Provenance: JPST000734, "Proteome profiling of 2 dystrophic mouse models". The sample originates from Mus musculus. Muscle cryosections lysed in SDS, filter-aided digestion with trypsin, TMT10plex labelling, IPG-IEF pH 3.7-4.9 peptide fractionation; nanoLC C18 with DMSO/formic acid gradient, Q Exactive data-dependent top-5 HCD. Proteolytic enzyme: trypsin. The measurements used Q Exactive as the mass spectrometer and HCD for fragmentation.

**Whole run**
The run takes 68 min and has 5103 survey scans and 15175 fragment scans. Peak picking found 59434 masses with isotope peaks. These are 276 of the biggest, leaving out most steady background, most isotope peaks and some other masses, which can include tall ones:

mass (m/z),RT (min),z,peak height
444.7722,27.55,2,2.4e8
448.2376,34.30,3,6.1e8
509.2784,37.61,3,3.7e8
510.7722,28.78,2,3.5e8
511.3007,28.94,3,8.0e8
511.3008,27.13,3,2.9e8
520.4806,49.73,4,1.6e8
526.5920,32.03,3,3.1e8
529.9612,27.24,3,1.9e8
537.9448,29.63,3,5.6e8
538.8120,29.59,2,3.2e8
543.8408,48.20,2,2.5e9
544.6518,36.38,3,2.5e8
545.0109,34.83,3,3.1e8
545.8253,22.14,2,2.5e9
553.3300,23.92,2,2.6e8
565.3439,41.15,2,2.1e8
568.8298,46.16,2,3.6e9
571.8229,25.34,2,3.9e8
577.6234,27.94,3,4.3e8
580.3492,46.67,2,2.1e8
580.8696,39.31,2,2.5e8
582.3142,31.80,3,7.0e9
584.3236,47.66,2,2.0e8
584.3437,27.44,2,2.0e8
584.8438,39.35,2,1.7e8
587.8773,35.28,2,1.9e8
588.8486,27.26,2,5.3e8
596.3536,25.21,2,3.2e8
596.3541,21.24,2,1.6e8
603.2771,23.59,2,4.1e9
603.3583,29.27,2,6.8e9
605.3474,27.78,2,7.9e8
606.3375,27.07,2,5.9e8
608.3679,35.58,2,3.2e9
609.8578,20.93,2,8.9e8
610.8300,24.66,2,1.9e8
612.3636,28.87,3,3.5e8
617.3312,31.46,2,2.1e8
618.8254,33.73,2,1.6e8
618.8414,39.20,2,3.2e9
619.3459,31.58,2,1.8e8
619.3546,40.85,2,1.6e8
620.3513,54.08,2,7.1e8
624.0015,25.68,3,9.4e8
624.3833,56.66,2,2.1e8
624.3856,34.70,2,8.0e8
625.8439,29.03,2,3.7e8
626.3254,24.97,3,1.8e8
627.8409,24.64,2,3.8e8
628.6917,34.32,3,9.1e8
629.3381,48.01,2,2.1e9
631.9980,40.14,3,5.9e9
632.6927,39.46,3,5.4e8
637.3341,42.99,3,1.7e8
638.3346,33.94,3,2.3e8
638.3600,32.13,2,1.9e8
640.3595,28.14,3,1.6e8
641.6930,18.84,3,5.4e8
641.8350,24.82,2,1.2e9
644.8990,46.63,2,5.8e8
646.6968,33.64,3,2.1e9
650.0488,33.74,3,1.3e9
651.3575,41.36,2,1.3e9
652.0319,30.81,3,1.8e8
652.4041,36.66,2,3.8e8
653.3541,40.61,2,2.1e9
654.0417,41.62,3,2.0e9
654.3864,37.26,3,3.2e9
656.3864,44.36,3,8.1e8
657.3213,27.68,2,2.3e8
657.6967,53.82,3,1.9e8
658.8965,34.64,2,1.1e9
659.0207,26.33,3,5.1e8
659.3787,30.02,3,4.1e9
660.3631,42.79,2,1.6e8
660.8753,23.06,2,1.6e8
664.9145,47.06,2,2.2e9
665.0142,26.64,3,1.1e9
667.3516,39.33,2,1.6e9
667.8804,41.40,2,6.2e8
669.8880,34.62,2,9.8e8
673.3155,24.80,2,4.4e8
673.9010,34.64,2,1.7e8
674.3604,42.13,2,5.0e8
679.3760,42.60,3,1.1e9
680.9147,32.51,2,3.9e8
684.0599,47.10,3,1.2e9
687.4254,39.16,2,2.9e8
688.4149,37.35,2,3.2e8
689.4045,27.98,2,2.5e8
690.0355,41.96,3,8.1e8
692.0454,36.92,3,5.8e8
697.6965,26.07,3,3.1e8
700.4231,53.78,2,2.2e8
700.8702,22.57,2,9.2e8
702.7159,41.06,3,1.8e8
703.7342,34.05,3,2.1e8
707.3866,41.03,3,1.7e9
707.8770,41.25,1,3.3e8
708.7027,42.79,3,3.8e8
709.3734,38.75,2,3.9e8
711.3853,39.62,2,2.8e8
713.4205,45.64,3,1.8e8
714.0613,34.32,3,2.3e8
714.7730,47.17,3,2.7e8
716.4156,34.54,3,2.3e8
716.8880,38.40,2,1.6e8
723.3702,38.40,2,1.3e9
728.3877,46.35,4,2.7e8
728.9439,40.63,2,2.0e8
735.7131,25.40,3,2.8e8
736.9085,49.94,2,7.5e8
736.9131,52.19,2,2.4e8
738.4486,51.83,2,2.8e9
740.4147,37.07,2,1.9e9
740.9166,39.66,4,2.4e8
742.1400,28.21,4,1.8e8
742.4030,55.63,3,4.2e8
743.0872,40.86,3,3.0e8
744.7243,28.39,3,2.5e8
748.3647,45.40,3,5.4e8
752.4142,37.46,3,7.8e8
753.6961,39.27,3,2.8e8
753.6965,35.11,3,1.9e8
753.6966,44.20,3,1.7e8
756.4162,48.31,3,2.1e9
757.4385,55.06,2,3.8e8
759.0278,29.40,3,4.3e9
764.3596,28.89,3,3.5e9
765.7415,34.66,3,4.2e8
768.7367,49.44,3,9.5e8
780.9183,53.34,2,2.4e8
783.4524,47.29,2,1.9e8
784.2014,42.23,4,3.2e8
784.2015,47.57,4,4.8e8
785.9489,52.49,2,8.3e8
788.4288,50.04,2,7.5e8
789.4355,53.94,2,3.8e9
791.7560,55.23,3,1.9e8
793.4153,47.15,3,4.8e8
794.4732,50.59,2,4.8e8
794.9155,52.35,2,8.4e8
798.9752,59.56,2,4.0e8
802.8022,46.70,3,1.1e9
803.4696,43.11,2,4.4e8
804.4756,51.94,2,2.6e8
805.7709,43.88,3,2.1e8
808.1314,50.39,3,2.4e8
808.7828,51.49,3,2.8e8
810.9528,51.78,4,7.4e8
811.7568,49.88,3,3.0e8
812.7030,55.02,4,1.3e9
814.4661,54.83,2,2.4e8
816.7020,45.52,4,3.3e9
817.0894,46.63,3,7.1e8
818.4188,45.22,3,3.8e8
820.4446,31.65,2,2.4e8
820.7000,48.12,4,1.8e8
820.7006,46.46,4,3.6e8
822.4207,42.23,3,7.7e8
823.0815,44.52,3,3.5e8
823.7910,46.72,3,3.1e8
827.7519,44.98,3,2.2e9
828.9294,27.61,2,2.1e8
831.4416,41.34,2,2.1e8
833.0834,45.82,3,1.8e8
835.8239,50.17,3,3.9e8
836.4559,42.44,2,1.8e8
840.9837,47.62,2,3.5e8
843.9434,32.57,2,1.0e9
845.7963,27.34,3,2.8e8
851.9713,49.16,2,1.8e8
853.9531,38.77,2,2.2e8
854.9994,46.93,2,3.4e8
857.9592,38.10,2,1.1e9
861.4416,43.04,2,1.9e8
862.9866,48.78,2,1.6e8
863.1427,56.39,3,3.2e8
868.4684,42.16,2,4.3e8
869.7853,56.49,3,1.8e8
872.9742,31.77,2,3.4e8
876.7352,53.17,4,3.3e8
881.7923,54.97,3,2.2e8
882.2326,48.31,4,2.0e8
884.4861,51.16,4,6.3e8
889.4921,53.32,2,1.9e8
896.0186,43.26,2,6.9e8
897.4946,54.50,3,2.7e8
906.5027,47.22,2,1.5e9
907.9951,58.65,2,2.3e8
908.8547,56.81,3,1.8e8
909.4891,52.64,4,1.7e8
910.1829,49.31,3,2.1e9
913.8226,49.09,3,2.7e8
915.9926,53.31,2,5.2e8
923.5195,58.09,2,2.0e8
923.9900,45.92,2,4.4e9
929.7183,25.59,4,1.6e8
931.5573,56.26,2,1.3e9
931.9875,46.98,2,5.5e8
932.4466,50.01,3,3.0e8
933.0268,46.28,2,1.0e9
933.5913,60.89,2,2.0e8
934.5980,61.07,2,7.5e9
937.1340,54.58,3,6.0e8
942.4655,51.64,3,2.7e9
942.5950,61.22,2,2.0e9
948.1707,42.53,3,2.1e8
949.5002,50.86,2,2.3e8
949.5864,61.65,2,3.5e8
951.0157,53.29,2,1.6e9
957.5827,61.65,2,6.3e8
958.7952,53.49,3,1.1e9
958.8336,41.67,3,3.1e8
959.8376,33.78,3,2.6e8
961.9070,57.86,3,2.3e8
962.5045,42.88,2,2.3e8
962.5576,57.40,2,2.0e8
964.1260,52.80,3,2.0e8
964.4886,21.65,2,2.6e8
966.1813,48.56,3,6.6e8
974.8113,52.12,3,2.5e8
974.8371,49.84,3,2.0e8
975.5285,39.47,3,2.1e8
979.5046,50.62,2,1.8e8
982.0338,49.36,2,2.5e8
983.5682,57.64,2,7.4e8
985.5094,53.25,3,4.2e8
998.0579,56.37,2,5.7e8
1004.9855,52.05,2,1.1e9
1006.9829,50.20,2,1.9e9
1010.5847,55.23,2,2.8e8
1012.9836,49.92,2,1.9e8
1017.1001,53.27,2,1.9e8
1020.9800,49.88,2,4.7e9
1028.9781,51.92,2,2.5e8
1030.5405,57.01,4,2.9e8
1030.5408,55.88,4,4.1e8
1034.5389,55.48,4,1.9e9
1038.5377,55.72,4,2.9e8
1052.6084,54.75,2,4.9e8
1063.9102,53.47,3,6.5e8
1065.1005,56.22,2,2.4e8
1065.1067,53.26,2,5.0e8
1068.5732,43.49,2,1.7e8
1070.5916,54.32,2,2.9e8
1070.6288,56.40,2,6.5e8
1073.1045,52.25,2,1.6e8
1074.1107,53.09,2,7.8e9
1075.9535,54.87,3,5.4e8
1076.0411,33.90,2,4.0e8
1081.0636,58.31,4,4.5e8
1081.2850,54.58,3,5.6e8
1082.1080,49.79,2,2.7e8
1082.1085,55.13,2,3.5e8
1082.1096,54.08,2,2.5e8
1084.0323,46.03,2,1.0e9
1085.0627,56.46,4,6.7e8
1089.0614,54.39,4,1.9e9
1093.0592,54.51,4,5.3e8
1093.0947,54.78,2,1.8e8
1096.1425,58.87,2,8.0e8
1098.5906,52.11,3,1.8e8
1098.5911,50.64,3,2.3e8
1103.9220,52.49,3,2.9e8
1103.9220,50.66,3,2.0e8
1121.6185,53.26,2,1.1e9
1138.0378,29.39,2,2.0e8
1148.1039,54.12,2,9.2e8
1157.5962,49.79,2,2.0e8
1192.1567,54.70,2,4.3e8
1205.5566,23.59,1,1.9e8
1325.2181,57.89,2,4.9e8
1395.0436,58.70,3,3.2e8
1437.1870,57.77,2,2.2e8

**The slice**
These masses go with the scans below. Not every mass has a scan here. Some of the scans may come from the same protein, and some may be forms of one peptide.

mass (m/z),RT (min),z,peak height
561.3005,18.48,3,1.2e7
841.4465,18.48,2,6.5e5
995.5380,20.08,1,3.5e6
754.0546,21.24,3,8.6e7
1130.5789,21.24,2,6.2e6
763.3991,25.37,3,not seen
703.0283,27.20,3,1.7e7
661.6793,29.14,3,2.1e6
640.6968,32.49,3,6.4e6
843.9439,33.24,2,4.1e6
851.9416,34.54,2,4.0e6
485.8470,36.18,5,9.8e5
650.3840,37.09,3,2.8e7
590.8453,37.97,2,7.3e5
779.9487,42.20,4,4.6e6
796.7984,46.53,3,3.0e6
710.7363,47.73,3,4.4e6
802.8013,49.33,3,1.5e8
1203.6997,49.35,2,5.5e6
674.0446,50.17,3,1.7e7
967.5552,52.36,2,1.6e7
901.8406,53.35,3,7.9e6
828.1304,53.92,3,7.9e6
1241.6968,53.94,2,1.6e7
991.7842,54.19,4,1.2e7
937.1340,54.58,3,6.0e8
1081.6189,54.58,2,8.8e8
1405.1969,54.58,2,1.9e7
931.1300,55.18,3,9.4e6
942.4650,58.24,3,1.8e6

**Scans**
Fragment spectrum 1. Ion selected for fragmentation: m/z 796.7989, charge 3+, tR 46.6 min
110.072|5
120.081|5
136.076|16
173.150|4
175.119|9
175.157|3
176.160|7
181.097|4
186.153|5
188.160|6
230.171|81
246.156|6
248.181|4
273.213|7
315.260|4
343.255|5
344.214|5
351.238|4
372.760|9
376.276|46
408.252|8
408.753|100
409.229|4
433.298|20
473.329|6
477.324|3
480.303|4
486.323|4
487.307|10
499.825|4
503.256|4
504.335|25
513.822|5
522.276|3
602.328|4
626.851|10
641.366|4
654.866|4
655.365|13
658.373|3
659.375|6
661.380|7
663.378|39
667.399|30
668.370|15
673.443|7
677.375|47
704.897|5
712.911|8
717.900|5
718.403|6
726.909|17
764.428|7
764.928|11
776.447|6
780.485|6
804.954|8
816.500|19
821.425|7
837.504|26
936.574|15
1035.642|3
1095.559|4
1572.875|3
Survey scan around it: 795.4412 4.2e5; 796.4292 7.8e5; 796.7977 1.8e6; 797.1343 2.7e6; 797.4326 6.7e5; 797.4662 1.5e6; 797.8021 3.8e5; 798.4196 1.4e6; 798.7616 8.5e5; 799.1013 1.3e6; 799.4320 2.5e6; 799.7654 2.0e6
Best hit: [+229.1629]-NK[+229.1629]DPLN[-17.0265]ETVVGLYQK[+229.1629]
P(correct): 75%
Ions assigned: 136.076 Imm-Y, 230.171 tag ion, 344.214 b1+, 351.238 b2++, 376.276 y1+, 408.753 b3++, 486.323 y2-H2O+, 487.307 y2-NH3+, 504.335 y2+, 513.822 b5++, 626.851 b7++, 667.399 y3+, 668.370 b8-H2O++, 677.375 b8++, 717.900 b9-H2O++, 718.403 b9-NH3++, 726.909 b9++, 776.447 b10++, 780.485 y4+, 804.954 b11++, 816.500 b3+, 837.504 y5+, 936.574 y6+, 1035.642 y7+, 1572.875 y12+

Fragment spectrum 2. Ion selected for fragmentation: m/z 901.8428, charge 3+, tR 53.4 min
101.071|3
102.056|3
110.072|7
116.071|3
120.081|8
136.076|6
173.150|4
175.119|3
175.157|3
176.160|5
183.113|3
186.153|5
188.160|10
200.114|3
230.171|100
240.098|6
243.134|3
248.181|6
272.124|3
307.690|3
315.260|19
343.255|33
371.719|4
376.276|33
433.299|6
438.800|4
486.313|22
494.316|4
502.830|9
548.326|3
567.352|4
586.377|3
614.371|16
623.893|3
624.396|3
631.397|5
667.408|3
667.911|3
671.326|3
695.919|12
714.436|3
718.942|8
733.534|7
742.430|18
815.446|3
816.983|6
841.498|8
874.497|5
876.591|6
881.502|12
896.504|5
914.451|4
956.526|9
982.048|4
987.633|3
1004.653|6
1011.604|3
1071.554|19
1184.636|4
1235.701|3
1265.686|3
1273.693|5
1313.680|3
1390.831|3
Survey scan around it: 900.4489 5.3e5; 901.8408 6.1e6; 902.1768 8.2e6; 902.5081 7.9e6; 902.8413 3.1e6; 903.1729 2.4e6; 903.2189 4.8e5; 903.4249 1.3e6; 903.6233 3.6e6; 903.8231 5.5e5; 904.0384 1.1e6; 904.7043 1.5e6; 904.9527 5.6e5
Best hit: [+229.1629]-LE[+14.0157]QQVDDLEGSLEQE[+14.0157]K[+229.1629]K[+229.1629]
P(correct): 90%
Ions assigned: 101.071 Imm-Q, 102.056 Imm-E, 230.171 tag ion, 243.134 int(LE), 272.124 int(E[+14.0157]Q), 315.260 a1+, 343.255 b1+, 376.276 y1+, 438.800 y3++, 486.313 b2+, 494.316 y4-NH3++, 502.830 y4++, 567.352 y5++, 586.377 a3+, 614.371 b3+, 623.893 y6++, 624.396 y6++ 13C, 667.408 y7++, 667.911 y7++ 13C, 695.919 y8++, 714.436 a4+, 733.534 y2+, 742.430 b4+, 816.983 y10++, 841.498 b5+, 874.497 y11++, 876.591 y3+, 956.526 b6+, 987.633 y4-NH3+, 1004.653 y4+, 1071.554 b7+, 1184.636 b8+, 1313.680 b9+, 1390.831 y8+

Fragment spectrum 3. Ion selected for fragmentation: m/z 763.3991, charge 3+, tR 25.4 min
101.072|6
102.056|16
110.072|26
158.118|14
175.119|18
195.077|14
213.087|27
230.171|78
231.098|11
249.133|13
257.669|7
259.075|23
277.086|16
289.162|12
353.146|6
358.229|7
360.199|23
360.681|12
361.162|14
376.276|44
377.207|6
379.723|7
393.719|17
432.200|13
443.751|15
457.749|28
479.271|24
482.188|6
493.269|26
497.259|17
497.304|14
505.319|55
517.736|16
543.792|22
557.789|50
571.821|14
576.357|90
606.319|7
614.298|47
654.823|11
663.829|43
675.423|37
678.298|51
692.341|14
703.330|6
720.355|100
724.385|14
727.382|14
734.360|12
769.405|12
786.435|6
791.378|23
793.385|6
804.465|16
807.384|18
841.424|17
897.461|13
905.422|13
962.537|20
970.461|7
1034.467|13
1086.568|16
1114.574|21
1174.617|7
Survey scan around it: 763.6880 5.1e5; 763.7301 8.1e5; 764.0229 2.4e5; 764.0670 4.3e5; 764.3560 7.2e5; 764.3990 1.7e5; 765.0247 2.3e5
Best hit: unidentified

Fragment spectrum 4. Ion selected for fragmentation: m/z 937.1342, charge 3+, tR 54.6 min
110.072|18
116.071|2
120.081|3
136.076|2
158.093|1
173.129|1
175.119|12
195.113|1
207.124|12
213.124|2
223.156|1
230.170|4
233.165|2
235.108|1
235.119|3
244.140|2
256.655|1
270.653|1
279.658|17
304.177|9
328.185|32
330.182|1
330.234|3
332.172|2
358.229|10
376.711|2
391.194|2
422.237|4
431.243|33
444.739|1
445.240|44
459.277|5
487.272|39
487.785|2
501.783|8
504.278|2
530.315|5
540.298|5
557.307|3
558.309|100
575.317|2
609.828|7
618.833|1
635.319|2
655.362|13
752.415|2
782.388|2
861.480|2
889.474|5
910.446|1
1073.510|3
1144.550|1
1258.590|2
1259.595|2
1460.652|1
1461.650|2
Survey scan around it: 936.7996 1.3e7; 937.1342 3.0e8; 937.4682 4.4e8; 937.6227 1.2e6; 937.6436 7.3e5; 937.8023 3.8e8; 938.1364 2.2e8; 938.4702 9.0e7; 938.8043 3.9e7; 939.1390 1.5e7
Best hit: [+229.1629]-QEAPPHIFSISDNAYQFMLTDR
P(correct): 99%
Ions assigned: 110.072 Imm-H, 120.081 Imm-F, 136.076 Imm-Y, 158.093 y1-NH3+, 175.119 y1+, 195.113 int(PP), 207.124 int(PH-CO), 230.170 tag ion, 235.108 int(FS), 235.119 int(PH), 330.234 a1+, 332.172 int(PPH), 358.229 b1+, 391.194 y3+, 445.240 b6++, 459.277 a2+, 487.272 b2+, 501.783 b7++, 504.278 y4+, 530.315 a3+, 540.298 b3-H2O+, 558.309 b3+, 575.317 b8++, 609.828 b9-H2O++, 618.833 b9++, 635.319 y5+, 655.362 b4+, 752.415 b5+, 782.388 y6+, 861.480 a6+, 889.474 b6+, 910.446 y7+, 1073.510 y8+, 1144.550 y9+, 1258.590 y10+, 1259.595 y10+ 13C, 1460.652 y12+, 1461.650 y12+ 13C

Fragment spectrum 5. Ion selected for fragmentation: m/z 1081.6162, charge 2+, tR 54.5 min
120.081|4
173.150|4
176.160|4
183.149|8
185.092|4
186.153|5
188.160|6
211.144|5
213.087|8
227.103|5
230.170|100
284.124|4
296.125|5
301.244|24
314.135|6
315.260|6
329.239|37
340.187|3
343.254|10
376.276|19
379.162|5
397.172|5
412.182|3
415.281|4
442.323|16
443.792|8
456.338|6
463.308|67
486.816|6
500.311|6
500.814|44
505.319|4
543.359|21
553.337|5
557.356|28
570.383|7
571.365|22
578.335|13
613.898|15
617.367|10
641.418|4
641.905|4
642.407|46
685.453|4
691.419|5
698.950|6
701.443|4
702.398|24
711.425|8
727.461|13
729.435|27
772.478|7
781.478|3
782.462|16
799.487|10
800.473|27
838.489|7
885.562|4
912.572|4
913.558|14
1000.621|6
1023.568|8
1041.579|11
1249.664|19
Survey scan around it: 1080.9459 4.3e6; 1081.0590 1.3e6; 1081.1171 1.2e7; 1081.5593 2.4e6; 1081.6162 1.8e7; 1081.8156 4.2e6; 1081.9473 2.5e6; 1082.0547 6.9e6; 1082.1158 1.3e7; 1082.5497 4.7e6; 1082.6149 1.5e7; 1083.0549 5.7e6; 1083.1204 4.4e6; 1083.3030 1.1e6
Best hit: [+229.1629]-ILN[+0.9840]ASAIPEGQFIDSK[+229.1629]
P(correct): 98%
Ions assigned: 120.081 Imm-F, 230.170 tag ion, 284.124 int(PEG), 315.260 a1+, 340.187 int(IPE), 343.254 b1+, 376.276 y1+, 412.182 int(PEGQ), 456.338 b2+, 463.308 y2+, 571.365 b3+, 578.335 y3+, 642.407 b4+, 691.419 y4+, 701.443 a5+, 711.425 b5-H2O+, 729.435 b5+, 772.478 a6+, 782.462 b6-H2O+, 800.473 b6+, 838.489 y5+, 885.562 a7+, 913.558 b7+, 1023.568 y7+, 1249.664 y9+

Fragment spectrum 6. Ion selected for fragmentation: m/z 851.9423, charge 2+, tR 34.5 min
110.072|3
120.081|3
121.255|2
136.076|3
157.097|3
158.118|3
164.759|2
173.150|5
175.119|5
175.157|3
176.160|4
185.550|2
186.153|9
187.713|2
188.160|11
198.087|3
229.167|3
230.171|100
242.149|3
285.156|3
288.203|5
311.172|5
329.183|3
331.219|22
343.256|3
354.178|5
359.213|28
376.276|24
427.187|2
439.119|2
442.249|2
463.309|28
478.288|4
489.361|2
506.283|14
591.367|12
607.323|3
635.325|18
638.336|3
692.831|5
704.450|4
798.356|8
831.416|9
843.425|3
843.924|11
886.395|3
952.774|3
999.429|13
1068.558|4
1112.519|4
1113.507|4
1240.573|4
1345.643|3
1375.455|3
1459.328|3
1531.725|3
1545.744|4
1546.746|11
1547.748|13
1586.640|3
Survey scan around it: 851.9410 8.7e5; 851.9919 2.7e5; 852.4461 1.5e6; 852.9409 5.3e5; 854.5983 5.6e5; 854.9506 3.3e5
Best hit: [+229.1629]-EFEM[+31.9898]SNLQSK[+229.1629]
P(correct): 90%
Ions assigned: 120.081 Imm-F, 230.171 tag ion, 242.149 int(LQ), 311.172 int(LQS-H2O), 329.183 int(LQS), 331.219 a1+, 359.213 b1+, 376.276 y1+, 463.309 y2+, 478.288 a2+, 506.283 b2+, 591.367 y3+, 635.325 b3+, 704.450 y4+, 798.356 b4+, 843.425 p-NH3++, 999.429 b6+, 1068.558 y7+, 1112.519 b7+, 1240.573 b8+

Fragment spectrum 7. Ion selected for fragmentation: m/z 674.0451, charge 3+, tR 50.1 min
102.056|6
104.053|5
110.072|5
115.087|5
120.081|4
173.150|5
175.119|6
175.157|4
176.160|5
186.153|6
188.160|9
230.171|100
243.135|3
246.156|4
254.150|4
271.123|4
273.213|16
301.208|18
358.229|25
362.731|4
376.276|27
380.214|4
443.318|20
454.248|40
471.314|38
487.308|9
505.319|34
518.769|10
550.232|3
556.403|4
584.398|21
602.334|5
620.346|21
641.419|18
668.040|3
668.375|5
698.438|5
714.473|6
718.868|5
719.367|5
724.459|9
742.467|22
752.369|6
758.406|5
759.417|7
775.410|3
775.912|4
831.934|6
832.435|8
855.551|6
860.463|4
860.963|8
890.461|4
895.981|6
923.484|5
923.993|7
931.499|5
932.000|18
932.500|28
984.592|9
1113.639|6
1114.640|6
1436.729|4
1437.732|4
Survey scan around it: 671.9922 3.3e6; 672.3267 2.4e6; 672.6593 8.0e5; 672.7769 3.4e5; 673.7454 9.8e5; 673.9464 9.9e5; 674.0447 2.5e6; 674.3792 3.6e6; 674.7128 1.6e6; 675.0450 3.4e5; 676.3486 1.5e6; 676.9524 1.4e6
Best hit: [+229.1629]-AGLLGTLEEMRDEK[+229.1629]
P(correct): 99%
Ions assigned: 102.056 Imm-E, 104.053 Imm-M, 230.171 tag ion, 243.135 int(LE), 273.213 a1+, 301.208 b1+, 358.229 b2+, 376.276 y1+, 380.214 y4-NH3++, 443.318 a3+, 454.248 y5++, 471.314 b3+, 487.308 y2-H2O+, 505.319 y2+, 518.769 y6++, 556.403 a4+, 584.398 b4+, 602.334 y3-H2O+, 620.346 y3+, 641.419 b5+, 668.040 p-H2O+++, 668.375 p-NH3+++, 714.473 a6+, 718.868 y10++, 719.367 y10++ 13C, 724.459 b6-H2O+, 742.467 b6+, 758.406 b12++, 759.417 y4-NH3+, 775.410 y11++, 775.912 y11++ 13C, 855.551 b7+, 860.463 y13++, 860.963 y13++ 13C, 890.461 y5-NH3+, 984.592 b8+, 1113.639 b9+, 1114.640 b9+ 13C, 1436.729 y10+, 1437.732 y10+ 13C

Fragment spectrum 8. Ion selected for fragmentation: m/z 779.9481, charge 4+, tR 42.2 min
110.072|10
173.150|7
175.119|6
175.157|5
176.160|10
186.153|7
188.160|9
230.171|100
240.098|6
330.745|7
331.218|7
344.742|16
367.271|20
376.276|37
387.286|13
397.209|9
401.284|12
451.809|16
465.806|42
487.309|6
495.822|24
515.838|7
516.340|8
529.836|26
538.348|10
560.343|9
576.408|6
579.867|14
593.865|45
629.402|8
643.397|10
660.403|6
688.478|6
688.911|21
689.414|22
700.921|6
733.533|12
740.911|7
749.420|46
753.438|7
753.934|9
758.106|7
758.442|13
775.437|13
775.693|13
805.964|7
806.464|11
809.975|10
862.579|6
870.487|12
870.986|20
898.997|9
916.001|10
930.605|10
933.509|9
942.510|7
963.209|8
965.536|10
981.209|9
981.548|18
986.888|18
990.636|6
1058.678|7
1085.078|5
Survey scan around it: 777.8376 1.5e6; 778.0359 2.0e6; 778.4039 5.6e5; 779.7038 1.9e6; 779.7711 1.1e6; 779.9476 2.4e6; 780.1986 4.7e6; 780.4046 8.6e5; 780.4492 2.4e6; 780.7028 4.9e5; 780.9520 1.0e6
Best hit: unassigned

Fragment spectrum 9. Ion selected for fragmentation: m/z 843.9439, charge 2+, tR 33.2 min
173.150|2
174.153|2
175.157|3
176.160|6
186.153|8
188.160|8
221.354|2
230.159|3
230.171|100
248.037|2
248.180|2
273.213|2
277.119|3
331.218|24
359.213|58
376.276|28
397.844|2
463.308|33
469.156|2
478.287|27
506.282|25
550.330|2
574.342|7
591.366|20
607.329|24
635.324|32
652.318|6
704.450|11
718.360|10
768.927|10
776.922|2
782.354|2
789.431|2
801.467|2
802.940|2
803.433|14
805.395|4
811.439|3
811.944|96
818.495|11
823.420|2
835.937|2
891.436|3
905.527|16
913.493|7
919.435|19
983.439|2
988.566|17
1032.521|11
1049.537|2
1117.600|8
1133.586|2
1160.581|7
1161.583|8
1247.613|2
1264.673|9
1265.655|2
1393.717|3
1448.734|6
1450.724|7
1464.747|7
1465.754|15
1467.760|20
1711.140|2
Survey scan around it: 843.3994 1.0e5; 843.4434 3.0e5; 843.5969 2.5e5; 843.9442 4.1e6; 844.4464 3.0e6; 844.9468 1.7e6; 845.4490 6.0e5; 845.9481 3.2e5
Relative to scan 6, the neutral mass is about 16.00 Da lighter. Shared peaks include that scan's b1+, b2+, b3+, y1+, y2+, y3+ and y4+. Moved by the same mass: that scan's b4+ to 782.354, b6+ to 983.439.
Best hit: [+229.1629]-EFEM[+15.9949]SNLQSK[+229.1629]
P(correct): 99%
Ions assigned: 230.171 tag ion, 277.119 int(FE), 331.218 a1+, 359.213 b1+, 376.276 y1+, 463.308 y2+, 478.287 a2+, 506.282 b2+, 574.342 y3-NH3+, 591.366 y3+, 607.329 a3+, 635.324 b3+, 704.450 y4+, 718.360 b4-CH4SO+, 782.354 b4+, 801.467 y5-NH3+, 805.395 b5-CH4SO+, 811.944 p-CH4SO++, 818.495 y5+, 905.527 y6+, 919.435 b6-CH4SO+, 983.439 b6+, 988.566 y7-CH4SO+, 1032.521 b7-CH4SO+, 1117.600 y8-CH4SO+, 1160.581 b8-CH4SO+, 1161.583 b8-CH4SO+ 13C, 1247.613 b9-CH4SO+, 1264.673 y9-CH4SO+

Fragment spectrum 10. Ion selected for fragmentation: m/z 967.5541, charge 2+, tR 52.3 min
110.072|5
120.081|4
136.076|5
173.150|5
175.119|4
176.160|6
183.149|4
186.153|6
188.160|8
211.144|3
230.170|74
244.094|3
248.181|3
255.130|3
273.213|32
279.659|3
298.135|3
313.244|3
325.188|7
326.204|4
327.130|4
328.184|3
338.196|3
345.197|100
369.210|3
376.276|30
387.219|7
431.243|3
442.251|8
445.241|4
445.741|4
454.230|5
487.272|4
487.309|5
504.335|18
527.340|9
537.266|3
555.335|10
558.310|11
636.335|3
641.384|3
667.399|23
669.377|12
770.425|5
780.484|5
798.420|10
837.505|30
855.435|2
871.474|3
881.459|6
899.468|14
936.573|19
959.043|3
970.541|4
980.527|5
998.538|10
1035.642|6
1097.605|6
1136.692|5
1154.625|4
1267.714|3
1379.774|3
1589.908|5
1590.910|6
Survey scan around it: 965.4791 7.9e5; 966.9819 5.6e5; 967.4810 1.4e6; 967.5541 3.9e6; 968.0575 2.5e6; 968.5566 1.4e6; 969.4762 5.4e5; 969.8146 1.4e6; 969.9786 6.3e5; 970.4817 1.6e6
Best hit: [+229.1629]-DPLNETVVGLYQK[+229.1629]
P(correct): 99%
Ions assigned: 136.076 Imm-Y, 183.149 int(PL-CO), 211.144 int(PL), 230.170 tag ion, 244.094 int(NE), 325.188 int(PLN), 345.197 b1+, 376.276 y1+, 442.251 b2+, 454.230 int(PLNE), 487.309 y2-NH3+, 504.335 y2+, 527.340 a3+, 555.335 b3+, 641.384 a4+, 667.399 y3+, 669.377 b4+, 770.425 a5+, 780.484 y4+, 798.420 b5+, 837.505 y5+, 871.474 a6+, 881.459 b6-H2O+, 899.468 b6+, 936.573 y6+, 959.043 p-NH3++, 970.541 a7+, 980.527 b7-H2O+, 998.538 b7+, 1035.642 y7+, 1097.605 b8+, 1136.692 y8+, 1154.625 b9+, 1267.714 b10+, 1379.774 y10+, 1589.908 y12+, 1590.910 y12+ 13C

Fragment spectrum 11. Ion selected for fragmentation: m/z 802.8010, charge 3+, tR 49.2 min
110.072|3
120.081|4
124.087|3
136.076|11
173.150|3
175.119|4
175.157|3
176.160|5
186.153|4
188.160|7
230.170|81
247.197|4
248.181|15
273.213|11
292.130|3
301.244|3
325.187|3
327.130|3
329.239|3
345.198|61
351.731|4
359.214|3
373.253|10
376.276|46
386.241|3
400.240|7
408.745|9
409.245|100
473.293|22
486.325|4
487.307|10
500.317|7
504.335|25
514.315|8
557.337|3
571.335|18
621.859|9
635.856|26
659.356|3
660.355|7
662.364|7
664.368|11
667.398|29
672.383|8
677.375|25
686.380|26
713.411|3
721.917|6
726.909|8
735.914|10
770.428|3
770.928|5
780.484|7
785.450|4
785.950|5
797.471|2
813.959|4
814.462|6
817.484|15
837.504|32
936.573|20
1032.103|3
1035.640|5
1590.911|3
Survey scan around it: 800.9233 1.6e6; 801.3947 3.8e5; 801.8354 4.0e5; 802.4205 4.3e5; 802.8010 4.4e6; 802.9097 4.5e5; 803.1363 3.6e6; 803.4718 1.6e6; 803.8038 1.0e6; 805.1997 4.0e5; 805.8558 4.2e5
Relative to scan 10, the neutral mass is about 472.29 Da heavier. The peaks in common include that scan's y1+, y2+, y3+, y4+, y5+, y6+ and y7+. Shifted by that mass: that scan's b1+ to 817.484 (b3+ here).
Best hit: [+229.1629]-N[+0.9840]K[+229.1629]DPLNETVVGLYQK[+229.1629]
P(correct): 99%
Ions assigned: 136.076 Imm-Y, 230.170 tag ion, 292.130 int(YQ), 325.187 int(PLN), 345.198 b1+, 351.731 b2++, 376.276 y1+, 400.240 b3-H2O++, 409.245 b3++, 473.293 int(K[+229.1629]D), 486.325 y2-H2O+, 487.307 y2-NH3+, 504.335 y2+, 514.315 b5++, 571.335 b6++, 635.856 b7++, 667.398 y3+, 677.375 b8-H2O++, 686.380 b8++, 726.909 b9-H2O++, 735.914 b9++, 780.484 y4+, 785.450 b10++, 785.950 b10++ 13C, 813.959 b11++, 814.462 b11++ 13C, 817.484 b3+, 837.504 y5+, 936.573 y6+, 1035.640 y7+

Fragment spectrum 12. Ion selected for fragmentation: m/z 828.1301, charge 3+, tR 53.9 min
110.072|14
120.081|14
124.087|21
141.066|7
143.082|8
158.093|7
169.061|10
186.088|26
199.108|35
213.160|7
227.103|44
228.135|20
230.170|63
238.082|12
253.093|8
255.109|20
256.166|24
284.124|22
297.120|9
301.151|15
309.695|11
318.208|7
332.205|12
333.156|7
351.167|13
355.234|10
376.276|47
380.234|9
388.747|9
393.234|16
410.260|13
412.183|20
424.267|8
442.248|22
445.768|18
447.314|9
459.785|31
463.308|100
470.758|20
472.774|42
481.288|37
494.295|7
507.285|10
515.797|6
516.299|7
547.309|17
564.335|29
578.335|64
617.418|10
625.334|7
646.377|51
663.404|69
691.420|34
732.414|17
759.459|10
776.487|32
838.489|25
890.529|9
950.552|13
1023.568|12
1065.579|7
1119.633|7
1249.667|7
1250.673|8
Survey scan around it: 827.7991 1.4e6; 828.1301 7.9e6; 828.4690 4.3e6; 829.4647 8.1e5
Best hit: [+229.1629]-YRILN[+0.9840]ASAIPEGQFIDSK[+229.1629] isolated at M+1
P(correct): 80%
Ions assigned: 120.081 Imm-F, 230.170 tag ion, 284.124 int(PEG), 333.156 int(GQF), 376.276 y1+, 393.234 b1+, 412.183 int(PEGQ), 445.768 b5++, 463.308 y2+, 472.774 b6-NH3++, 481.288 b6++, 515.797 b7-H2O++, 516.299 b7-H2O++ 13C, 578.335 y3+, 625.334 y9++, 691.420 y4+, 838.489 y5+, 890.529 b5+, 1023.568 y7+, 1119.633 b8+, 1249.667 y9+, 1250.673 y9+ 13C

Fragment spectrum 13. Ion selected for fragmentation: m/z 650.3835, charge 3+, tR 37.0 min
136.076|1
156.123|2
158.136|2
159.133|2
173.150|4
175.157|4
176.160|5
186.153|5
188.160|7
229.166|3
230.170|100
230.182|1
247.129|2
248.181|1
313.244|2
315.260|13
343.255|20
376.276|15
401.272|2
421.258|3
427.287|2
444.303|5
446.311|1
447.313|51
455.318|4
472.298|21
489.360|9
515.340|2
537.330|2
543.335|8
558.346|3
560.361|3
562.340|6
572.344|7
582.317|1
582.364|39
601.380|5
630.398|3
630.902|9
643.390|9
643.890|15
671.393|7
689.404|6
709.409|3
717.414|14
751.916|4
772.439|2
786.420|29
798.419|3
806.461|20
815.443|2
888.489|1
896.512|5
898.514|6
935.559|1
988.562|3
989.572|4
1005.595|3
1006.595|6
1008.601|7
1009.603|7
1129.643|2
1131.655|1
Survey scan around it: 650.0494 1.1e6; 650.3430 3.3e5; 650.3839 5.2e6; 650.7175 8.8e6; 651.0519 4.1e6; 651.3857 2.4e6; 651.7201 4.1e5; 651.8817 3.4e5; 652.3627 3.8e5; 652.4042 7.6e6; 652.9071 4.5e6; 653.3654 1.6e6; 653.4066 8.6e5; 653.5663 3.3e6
Best hit: [+229.1629]-IEAQN[+0.9840]K[+229.1629]PFDAK[+229.1629]
P(correct): 99%
Ions assigned: 230.170 tag ion, 315.260 a1+, 343.255 b1+, 376.276 y1+, 444.303 a2+, 447.313 y2+, 455.318 int(K[+229.1629]P), 472.298 b2+, 515.340 a3+, 543.335 b3+, 562.340 y3+, 572.344 b6++, 582.364 y6++, 671.393 b4+, 709.409 y4+, 717.414 int(N[+0.9840]K[+229.1629]PF), 751.916 b9++, 786.420 b5+, 806.461 y5+

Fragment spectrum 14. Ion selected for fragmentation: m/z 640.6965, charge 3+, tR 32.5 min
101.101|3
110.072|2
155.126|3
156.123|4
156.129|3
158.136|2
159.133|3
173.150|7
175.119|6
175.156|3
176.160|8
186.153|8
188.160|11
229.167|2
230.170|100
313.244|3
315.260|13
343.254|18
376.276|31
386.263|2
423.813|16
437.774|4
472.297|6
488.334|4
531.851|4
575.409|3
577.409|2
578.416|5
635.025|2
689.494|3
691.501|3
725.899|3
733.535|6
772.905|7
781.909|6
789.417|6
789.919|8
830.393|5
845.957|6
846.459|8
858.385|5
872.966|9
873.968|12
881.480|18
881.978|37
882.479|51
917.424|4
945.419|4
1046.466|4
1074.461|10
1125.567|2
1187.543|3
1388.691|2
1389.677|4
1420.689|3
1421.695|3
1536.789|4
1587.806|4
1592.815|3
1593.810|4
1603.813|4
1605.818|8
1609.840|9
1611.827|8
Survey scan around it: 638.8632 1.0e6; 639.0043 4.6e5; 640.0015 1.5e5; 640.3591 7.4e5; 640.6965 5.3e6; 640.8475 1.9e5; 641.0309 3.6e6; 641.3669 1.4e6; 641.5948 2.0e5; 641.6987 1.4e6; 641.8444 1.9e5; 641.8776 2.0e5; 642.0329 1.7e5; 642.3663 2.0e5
Best hit: [+229.1629]-LED[-18.0106]EC[+57.0215]SELK[+229.1629]K[+229.1629]
P(correct): 75%
Also possible: [+229.1629]-LEDE[-18.0106]C[+57.0215]SELK[+229.1629]K[+229.1629], 15%
Ions assigned for the leading candidate: 230.170 tag ion, 315.260 a1+, 343.254 b1+, 376.276 y1+, 423.813 y3++, 472.297 b2+, 488.334 y4++, 531.851 y5++, 635.025 p-NH3+++, 733.535 y2+, 772.905 b9++, 789.417 y9++, 789.919 y9++ 13C, 830.393 a5+, 858.385 b5+, 917.424 a6+, 945.419 b6+, 1046.466 a7+, 1074.461 b7+, 1187.543 b8+

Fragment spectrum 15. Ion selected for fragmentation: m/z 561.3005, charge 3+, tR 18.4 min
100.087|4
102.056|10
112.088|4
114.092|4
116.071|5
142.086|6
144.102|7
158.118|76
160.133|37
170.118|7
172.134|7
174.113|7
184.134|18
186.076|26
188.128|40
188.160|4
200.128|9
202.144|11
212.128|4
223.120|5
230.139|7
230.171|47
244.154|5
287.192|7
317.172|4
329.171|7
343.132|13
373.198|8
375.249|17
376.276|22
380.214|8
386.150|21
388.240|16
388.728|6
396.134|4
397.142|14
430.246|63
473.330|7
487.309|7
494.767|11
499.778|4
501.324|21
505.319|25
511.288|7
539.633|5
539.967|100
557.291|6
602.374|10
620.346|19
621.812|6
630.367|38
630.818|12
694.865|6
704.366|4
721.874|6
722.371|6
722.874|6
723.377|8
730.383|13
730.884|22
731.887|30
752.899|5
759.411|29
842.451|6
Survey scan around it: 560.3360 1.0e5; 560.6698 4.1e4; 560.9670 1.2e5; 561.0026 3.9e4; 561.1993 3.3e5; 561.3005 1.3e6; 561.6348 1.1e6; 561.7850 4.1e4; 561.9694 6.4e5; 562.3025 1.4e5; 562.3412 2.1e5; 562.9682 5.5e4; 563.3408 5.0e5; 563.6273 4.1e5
Relative to scan 7, the neutral mass is about 338.23 Da lighter. The peaks in common include that scan's y1+, y2+ and y3+.
Best hit: [+229.1629]-GTLEEM[+15.9949]RDEK[+229.1629]
P(correct): 99%
Ions assigned: 102.056 Imm-E, 112.088 Imm-R-NH3, 230.171 tag ion, 287.192 b1+, 376.276 y1+, 380.214 y4-NH3++, 388.240 b2+, 388.728 y4++, 473.330 a3+, 487.309 y2-H2O+, 501.324 b3+, 505.319 y2+, 539.967 p-CH4SO+++, 602.374 a4+, 620.346 y3+, 630.367 b4+, 759.411 b5+, 842.451 b6-CH4SO+

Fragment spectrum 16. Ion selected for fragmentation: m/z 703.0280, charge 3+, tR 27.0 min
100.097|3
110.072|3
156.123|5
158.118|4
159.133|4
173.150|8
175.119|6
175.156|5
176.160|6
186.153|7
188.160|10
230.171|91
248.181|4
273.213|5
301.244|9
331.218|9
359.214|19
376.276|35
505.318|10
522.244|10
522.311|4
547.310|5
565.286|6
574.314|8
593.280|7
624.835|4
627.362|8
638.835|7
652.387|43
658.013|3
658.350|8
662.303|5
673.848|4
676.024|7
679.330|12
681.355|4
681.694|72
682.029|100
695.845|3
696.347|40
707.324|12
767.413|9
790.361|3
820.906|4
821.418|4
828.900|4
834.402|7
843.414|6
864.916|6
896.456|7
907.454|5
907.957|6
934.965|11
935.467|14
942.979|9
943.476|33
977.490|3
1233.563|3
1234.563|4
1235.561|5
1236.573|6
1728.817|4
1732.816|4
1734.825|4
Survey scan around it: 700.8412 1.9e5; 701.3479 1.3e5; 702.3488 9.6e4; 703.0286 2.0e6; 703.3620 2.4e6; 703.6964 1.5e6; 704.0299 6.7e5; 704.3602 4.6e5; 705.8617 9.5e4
Best hit: [+229.1629]-EM[+31.9898]ANM[+15.9949]K[+229.1629]EDFEK[+229.1629]
P(correct): 90%
Ions assigned: 230.171 tag ion, 331.218 a1+, 359.214 b1+, 376.276 y1+, 505.318 y2+, 522.244 b2+, 565.286 a3+, 593.280 b3+, 627.362 y6++, 652.387 y3+, 679.330 a4+, 681.694 p-CH4SO+++, 682.029 p-CH4SO+++ 13C, 707.324 b4+, 767.413 y4+, 790.361 b5-CH4SO+, 896.456 y5+

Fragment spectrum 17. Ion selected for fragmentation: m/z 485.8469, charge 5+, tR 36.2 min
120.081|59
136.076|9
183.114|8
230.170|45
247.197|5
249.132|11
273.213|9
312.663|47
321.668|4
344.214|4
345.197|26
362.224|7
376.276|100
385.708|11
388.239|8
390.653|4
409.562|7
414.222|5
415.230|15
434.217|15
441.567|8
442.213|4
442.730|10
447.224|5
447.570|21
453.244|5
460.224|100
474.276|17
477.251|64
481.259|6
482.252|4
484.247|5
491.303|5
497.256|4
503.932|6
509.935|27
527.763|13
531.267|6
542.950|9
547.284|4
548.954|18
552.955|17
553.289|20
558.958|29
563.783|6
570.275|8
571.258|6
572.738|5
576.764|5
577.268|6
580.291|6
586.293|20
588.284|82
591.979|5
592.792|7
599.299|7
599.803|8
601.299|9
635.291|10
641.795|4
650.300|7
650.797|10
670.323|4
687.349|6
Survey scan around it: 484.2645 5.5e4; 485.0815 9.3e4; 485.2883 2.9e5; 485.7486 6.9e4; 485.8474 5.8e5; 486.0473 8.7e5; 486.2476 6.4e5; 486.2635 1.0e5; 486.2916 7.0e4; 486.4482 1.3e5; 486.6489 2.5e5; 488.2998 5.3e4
Best hit: [+229.1629]-DDQVFSM[+15.9949]NPPK[+229.1629]YDK[+229.1629] with a calcium ion in place of two protons (+37.947 Da); the site is not settled
P(correct): 70%
Also possible: [+229.1629]-DDQVFSMNP[+15.9949]PK[+229.1629]YDK[+229.1629] + a calcium ion in place of two protons (+37.947 Da) (site open), 10%; [+229.1629]-DDQVFSMNPP[+15.9949]K[+229.1629]YDK[+229.1629], carrying a calcium ion in place of two protons (+37.947 Da) at an undetermined site, 10%
Ions assigned for the leading candidate: 120.081 Imm-F, 136.076 Imm-Y, 230.170 tag ion, 345.197 b1+, 376.276 y1+, 415.230 y6+++, 442.213 b2-H2O+, 453.244 y7+++, 460.224 b2+, 531.267 y9+++, 570.275 b3-H2O+, 571.258 b3-NH3+, 580.291 y10+++, 588.284 b3+, 670.323 b4-NH3+, 687.349 b4+

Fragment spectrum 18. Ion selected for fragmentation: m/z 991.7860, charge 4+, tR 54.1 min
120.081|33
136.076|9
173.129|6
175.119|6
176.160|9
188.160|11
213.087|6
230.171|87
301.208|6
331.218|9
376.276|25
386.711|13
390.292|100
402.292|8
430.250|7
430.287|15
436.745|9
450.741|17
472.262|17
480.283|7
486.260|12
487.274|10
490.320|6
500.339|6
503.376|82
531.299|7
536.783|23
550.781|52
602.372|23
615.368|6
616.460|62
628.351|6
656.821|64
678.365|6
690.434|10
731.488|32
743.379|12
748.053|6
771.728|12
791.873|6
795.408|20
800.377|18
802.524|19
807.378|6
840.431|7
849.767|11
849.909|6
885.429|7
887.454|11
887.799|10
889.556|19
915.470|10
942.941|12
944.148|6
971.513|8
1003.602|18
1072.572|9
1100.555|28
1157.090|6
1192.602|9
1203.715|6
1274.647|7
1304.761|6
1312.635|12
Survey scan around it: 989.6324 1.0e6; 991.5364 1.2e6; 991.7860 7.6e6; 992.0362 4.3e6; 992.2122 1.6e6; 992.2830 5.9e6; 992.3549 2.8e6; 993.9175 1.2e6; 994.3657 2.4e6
Best hit: unknown

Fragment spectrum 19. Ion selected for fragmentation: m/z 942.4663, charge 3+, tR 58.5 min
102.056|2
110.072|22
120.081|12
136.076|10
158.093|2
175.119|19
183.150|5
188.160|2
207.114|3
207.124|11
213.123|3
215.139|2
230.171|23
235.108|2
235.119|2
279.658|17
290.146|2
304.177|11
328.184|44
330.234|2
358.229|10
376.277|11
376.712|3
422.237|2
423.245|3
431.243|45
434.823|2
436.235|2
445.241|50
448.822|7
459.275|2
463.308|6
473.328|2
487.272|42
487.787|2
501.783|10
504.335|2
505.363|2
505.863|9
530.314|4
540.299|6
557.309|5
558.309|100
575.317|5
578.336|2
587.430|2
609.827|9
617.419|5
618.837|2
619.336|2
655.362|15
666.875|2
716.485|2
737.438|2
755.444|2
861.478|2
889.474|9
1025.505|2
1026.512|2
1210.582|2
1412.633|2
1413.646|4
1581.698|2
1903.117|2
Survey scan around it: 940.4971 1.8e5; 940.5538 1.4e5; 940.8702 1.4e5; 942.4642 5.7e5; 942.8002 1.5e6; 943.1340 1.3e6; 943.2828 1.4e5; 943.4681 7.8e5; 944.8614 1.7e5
Compared with scan 4, the neutral mass is about 16.00 Da heavier. The peaks in common include scan 4's b3+, b4+, b6+, b6++, b7++, b8++, b9++ and y1+.
Best hit: [+229.1629]-QEAPPHIFSISDNAYQFM[+15.9949]LTDR
P(correct): 90%
Ions assigned: 102.056 Imm-E, 110.072 Imm-H, 120.081 Imm-F, 136.076 Imm-Y, 158.093 y1-NH3+, 175.119 y1+, 207.114 int(FS-CO), 207.124 int(PH-CO), 215.139 int(LT), 230.171 tag ion, 235.108 int(FS), 235.119 int(PH), 290.146 y2+, 330.234 a1+, 358.229 b1+, 436.235 b6-H2O++, 445.241 b6++, 459.275 a2+, 487.272 b2+, 501.783 b7++, 530.314 a3+, 540.299 b3-H2O+, 558.309 b3+, 575.317 b8++, 609.827 b9-H2O++, 618.837 b9++, 619.336 b9++ 13C, 655.362 b4+, 861.478 a6+, 889.474 b6+, 1025.505 y8-CH4SO+, 1026.512 y8-CH4SO+ 13C, 1210.582 y10-CH4SO+

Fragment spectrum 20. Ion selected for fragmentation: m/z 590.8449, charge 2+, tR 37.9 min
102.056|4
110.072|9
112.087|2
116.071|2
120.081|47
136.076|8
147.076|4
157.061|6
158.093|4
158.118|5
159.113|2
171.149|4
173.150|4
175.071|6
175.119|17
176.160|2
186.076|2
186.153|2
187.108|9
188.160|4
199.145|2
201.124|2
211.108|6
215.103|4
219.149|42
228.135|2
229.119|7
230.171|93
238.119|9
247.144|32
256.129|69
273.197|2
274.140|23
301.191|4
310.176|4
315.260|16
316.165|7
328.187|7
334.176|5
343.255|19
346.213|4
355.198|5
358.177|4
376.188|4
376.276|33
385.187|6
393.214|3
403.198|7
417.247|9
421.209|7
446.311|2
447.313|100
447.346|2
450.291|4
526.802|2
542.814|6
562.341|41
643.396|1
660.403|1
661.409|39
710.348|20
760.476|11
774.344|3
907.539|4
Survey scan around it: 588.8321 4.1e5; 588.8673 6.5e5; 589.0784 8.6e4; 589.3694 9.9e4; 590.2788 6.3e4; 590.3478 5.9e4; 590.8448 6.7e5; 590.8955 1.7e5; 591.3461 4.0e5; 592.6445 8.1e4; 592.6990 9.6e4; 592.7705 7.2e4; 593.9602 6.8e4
Best hit: SSVFVVDAK[+229.1629]
P(correct): 99%
Ions assigned: 120.081 Imm-F, 147.076 a2+, 157.061 b2-H2O+, 159.113 int(SV-CO), 171.149 int(VV-CO), 175.071 b2+, 187.108 int(SV), 199.145 int(VV), 215.103 int(VD), 219.149 int(VF-CO), 230.171 tag ion, 247.144 int(VF), 256.129 b3-H2O+, 274.140 b3+, 316.165 int(SVF-H2O), 334.176 int(SVF), 346.213 int(VFV), 376.276 y1+, 393.214 a4+, 403.198 b4-H2O+, 421.209 b4+, 447.313 y2+, 562.341 y3+, 643.396 y4-H2O+, 661.409 y4+, 760.476 y5+, 907.539 y6+

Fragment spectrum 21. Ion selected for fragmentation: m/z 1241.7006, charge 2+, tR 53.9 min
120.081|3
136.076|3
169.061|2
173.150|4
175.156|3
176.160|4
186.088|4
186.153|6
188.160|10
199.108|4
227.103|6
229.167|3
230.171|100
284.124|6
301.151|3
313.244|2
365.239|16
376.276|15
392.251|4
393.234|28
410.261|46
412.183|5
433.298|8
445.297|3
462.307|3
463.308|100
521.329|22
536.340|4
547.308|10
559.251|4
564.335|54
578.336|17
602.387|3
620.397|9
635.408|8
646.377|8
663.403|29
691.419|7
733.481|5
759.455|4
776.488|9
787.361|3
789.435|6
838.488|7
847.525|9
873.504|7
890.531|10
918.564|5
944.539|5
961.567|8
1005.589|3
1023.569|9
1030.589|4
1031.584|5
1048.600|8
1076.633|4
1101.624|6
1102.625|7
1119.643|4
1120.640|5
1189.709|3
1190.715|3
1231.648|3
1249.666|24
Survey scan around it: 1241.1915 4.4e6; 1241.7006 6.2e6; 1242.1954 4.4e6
Best hit: [+229.1629]-YRILN[+0.9840]ASAIPEGQFIDSK[+229.1629] isolated at M+1
P(correct): 90%
Ions assigned: 120.081 Imm-F, 136.076 Imm-Y, 186.088 int(GQ), 199.108 int(PE-CO), 227.103 int(PE), 230.171 tag ion, 284.124 int(PEG), 365.239 a1+, 376.276 y1+, 393.234 b1+, 412.183 int(PEGQ), 445.297 y2-H2O+, 463.308 y2+, 559.251 int(PEGQF), 578.336 y3+, 691.419 y4+, 838.488 y5+, 873.504 b5-NH3+, 890.531 b5+, 944.539 b6-NH3+, 961.567 b6+, 1023.569 y7+, 1030.589 b7-H2O+, 1031.584 b7-H2O+ 13C, 1048.600 b7+, 1101.624 b8-H2O+, 1102.625 b8-H2O+ 13C, 1119.643 b8+, 1120.640 b8+ 13C, 1231.648 y9-H2O+, 1249.666 y9+

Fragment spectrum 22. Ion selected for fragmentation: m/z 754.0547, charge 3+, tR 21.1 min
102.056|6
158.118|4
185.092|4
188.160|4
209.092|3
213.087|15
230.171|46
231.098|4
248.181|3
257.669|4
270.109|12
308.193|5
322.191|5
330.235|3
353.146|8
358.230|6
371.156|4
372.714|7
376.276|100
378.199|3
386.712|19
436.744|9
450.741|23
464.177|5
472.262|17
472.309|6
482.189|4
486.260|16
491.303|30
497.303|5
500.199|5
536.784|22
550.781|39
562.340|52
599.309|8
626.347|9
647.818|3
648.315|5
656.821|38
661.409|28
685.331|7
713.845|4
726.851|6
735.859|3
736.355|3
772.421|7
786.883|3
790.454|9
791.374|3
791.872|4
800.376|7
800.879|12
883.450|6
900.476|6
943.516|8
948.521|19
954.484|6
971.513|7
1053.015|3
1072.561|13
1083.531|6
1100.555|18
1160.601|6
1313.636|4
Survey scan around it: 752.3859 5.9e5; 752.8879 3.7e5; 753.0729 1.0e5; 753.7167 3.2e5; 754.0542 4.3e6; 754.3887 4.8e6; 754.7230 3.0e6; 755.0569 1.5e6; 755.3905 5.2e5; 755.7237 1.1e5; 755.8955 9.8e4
Best hit: [+229.1629]-QREEQAEPDGTEVADK[+229.1629]
P(correct): 99%
Ions assigned: 102.056 Imm-E, 185.092 int(PD-CO), 213.087 int(PD), 230.171 tag ion, 231.098 int(TE), 257.669 b2++, 270.109 int(PDG), 322.191 b3++, 330.235 a1+, 358.230 b1+, 371.156 int(PDGT), 376.276 y1+, 378.199 b4-NH3++, 386.712 b4++, 450.741 b5++, 486.260 b6++, 491.303 y2+, 497.303 b2-NH3+, 500.199 int(PDGTE), 550.781 b7++, 562.340 y3+, 599.309 b8++, 626.347 b3-NH3+, 647.818 b9-H2O++, 648.315 b9-H2O++ 13C, 656.821 b9++, 661.409 y4+, 685.331 b10++, 726.851 b11-H2O++, 735.859 b11++, 736.355 y12-NH3++, 772.421 b4+, 790.454 y5+, 791.374 b12-H2O++, 791.872 b12-H2O++ 13C, 800.376 b12++, 800.879 y13-NH3++, 883.450 b5-NH3+, 900.476 b5+, 943.516 a6+, 948.521 y7+, 954.484 b6-NH3+, 971.513 b6+, 1072.561 a7+, 1083.531 b7-NH3+, 1100.555 b7+, 1160.601 y9+

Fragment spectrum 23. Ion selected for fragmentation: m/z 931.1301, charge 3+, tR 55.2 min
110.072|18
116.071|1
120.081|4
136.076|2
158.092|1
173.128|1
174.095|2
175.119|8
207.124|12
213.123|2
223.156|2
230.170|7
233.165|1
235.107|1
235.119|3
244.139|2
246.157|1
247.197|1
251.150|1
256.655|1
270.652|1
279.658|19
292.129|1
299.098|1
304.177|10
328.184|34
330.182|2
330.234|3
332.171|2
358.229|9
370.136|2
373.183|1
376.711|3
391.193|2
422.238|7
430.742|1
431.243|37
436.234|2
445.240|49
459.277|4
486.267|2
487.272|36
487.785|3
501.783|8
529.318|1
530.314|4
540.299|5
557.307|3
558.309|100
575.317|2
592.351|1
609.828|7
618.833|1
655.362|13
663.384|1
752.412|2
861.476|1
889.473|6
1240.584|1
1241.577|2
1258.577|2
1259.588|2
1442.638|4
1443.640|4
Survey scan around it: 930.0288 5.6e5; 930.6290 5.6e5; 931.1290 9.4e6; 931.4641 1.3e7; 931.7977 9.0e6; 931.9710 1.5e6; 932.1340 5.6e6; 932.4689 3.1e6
Best hit: [+229.1629]-QEAPPHIFSISD[-18.0106]NAYQFMLTDR
P(correct): 50%
Also possible: [+229.1629]-QEAPPHIFSISDNAYQFMLTD[-18.0106]R, 25%; [+229.1629]-QEAPPHIFSIS[-18.0106]DNAYQFMLTDR, 10%
Ions assigned for the leading candidate: 110.072 Imm-H, 120.081 Imm-F, 136.076 Imm-Y, 158.092 y1-NH3+, 175.119 y1+, 207.124 int(PH-CO), 223.156 int(HI-CO), 230.170 tag ion, 235.107 int(FS), 235.119 int(PH), 251.150 int(HI), 292.129 int(YQ), 299.098 int(SD[-18.0106]N), 330.234 a1+, 332.171 int(PPH), 358.229 b1+, 370.136 int(SD[-18.0106]NA), 373.183 y3-H2O+, 391.193 y3+, 436.234 b6-H2O++, 445.240 b6++, 459.277 a2+, 486.267 y4-H2O+, 487.272 b2+, 501.783 b7++, 530.314 a3+, 540.299 b3-H2O+, 558.309 b3+, 575.317 b8++, 609.828 b9-H2O++, 618.833 b9++, 655.362 b4+, 752.412 b5+, 861.476 a6+, 889.473 b6+, 1240.584 y10-H2O+, 1241.577 y10-H2O+ 13C, 1442.638 y12+, 1443.640 y12+ 13C

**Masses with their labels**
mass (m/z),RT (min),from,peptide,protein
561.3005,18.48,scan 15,[+229.1629]-GTLEEM[+15.9949]RDEK[+229.1629],Myh4
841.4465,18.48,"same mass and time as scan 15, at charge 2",[+229.1629]-GTLEEM[+15.9949]RDEK[+229.1629],Myh4
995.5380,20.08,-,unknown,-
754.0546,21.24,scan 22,[+229.1629]-QREEQAEPDGTEVADK[+229.1629],Myh4 (or a close relative)
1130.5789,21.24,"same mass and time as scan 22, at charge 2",[+229.1629]-QREEQAEPDGTEVADK[+229.1629],Myh4 (or a close relative)
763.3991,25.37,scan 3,unknown,-
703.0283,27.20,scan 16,[+229.1629]-EM[+31.9898]ANM[+15.9949]K[+229.1629]EDFEK[+229.1629],Myh4
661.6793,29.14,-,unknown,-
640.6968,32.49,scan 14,[+229.1629]-LED[-18.0106]EC[+57.0215]SELK[+229.1629]K[+229.1629] (site uncertain),Myh4 (or a close relative)
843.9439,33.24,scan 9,[+229.1629]-EFEM[+15.9949]SNLQSK[+229.1629],Myh4 (or a close relative)
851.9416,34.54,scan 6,[+229.1629]-EFEM[+31.9898]SNLQSK[+229.1629],Myh4 (or a close relative)
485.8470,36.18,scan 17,"[+229.1629]-DDQVFSM[+15.9949]NPPK[+229.1629]YDK[+229.1629] plus a calcium ion in place of two protons (+37.947 Da), site not determined (site uncertain)",Myh4
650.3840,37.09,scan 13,[+229.1629]-IEAQN[+0.9840]K[+229.1629]PFDAK[+229.1629],Myh4 (or a close relative)
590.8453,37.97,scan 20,SSVFVVDAK[+229.1629],Myh4 (or a close relative)
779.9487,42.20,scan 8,unknown,-
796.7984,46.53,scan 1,[+229.1629]-NK[+229.1629]DPLN[-17.0265]ETVVGLYQK[+229.1629] (uncertain),"Myh4 (or a close relative), if the peptide is right"
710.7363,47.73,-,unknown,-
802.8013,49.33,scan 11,[+229.1629]-N[+0.9840]K[+229.1629]DPLNETVVGLYQK[+229.1629],Myh4 (or a close relative)
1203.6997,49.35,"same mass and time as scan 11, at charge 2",[+229.1629]-N[+0.9840]K[+229.1629]DPLNETVVGLYQK[+229.1629],Myh4 (or a close relative)
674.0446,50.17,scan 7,[+229.1629]-AGLLGTLEEMRDEK[+229.1629],Myh4
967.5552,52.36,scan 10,[+229.1629]-DPLNETVVGLYQK[+229.1629],Myh4 (or a close relative)
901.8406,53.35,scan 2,[+229.1629]-LE[+14.0157]QQVDDLEGSLEQE[+14.0157]K[+229.1629]K[+229.1629],Myh4 (or a close relative)
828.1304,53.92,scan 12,[+229.1629]-YRILN[+0.9840]ASAIPEGQFIDSK[+229.1629] isolated at M+1 (uncertain),"a variant or close relative of Myh4, if the peptide is right"
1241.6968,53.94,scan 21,[+229.1629]-YRILN[+0.9840]ASAIPEGQFIDSK[+229.1629] isolated at M+1,a variant or close relative of Myh4
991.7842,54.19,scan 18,unknown,-
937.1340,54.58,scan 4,[+229.1629]-QEAPPHIFSISDNAYQFMLTDR,Myh4 (or a close relative)
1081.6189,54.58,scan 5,[+229.1629]-ILN[+0.9840]ASAIPEGQFIDSK[+229.1629],a variant or close relative of Myh4
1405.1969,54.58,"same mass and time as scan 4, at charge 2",[+229.1629]-QEAPPHIFSISDNAYQFMLTDR,Myh4 (or a close relative)
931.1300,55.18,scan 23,[+229.1629]-QEAPPHIFSISD[-18.0106]NAYQFMLTDR (site uncertain),Myh4 (or a close relative)
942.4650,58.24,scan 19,[+229.1629]-QEAPPHIFSISDNAYQFM[+15.9949]LTDR,Myh4 (or a close relative)

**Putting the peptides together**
- Scans 2, 4, 5, 6, 7, 9, 10, 11, 13, 14, 15, 16, 17, 19, 20, 21, 22 and 23: 15 peptides of Myosin-4 (Myh4, Q5SX39) or of its close relatives. Scans 1 and 12 may belong here too.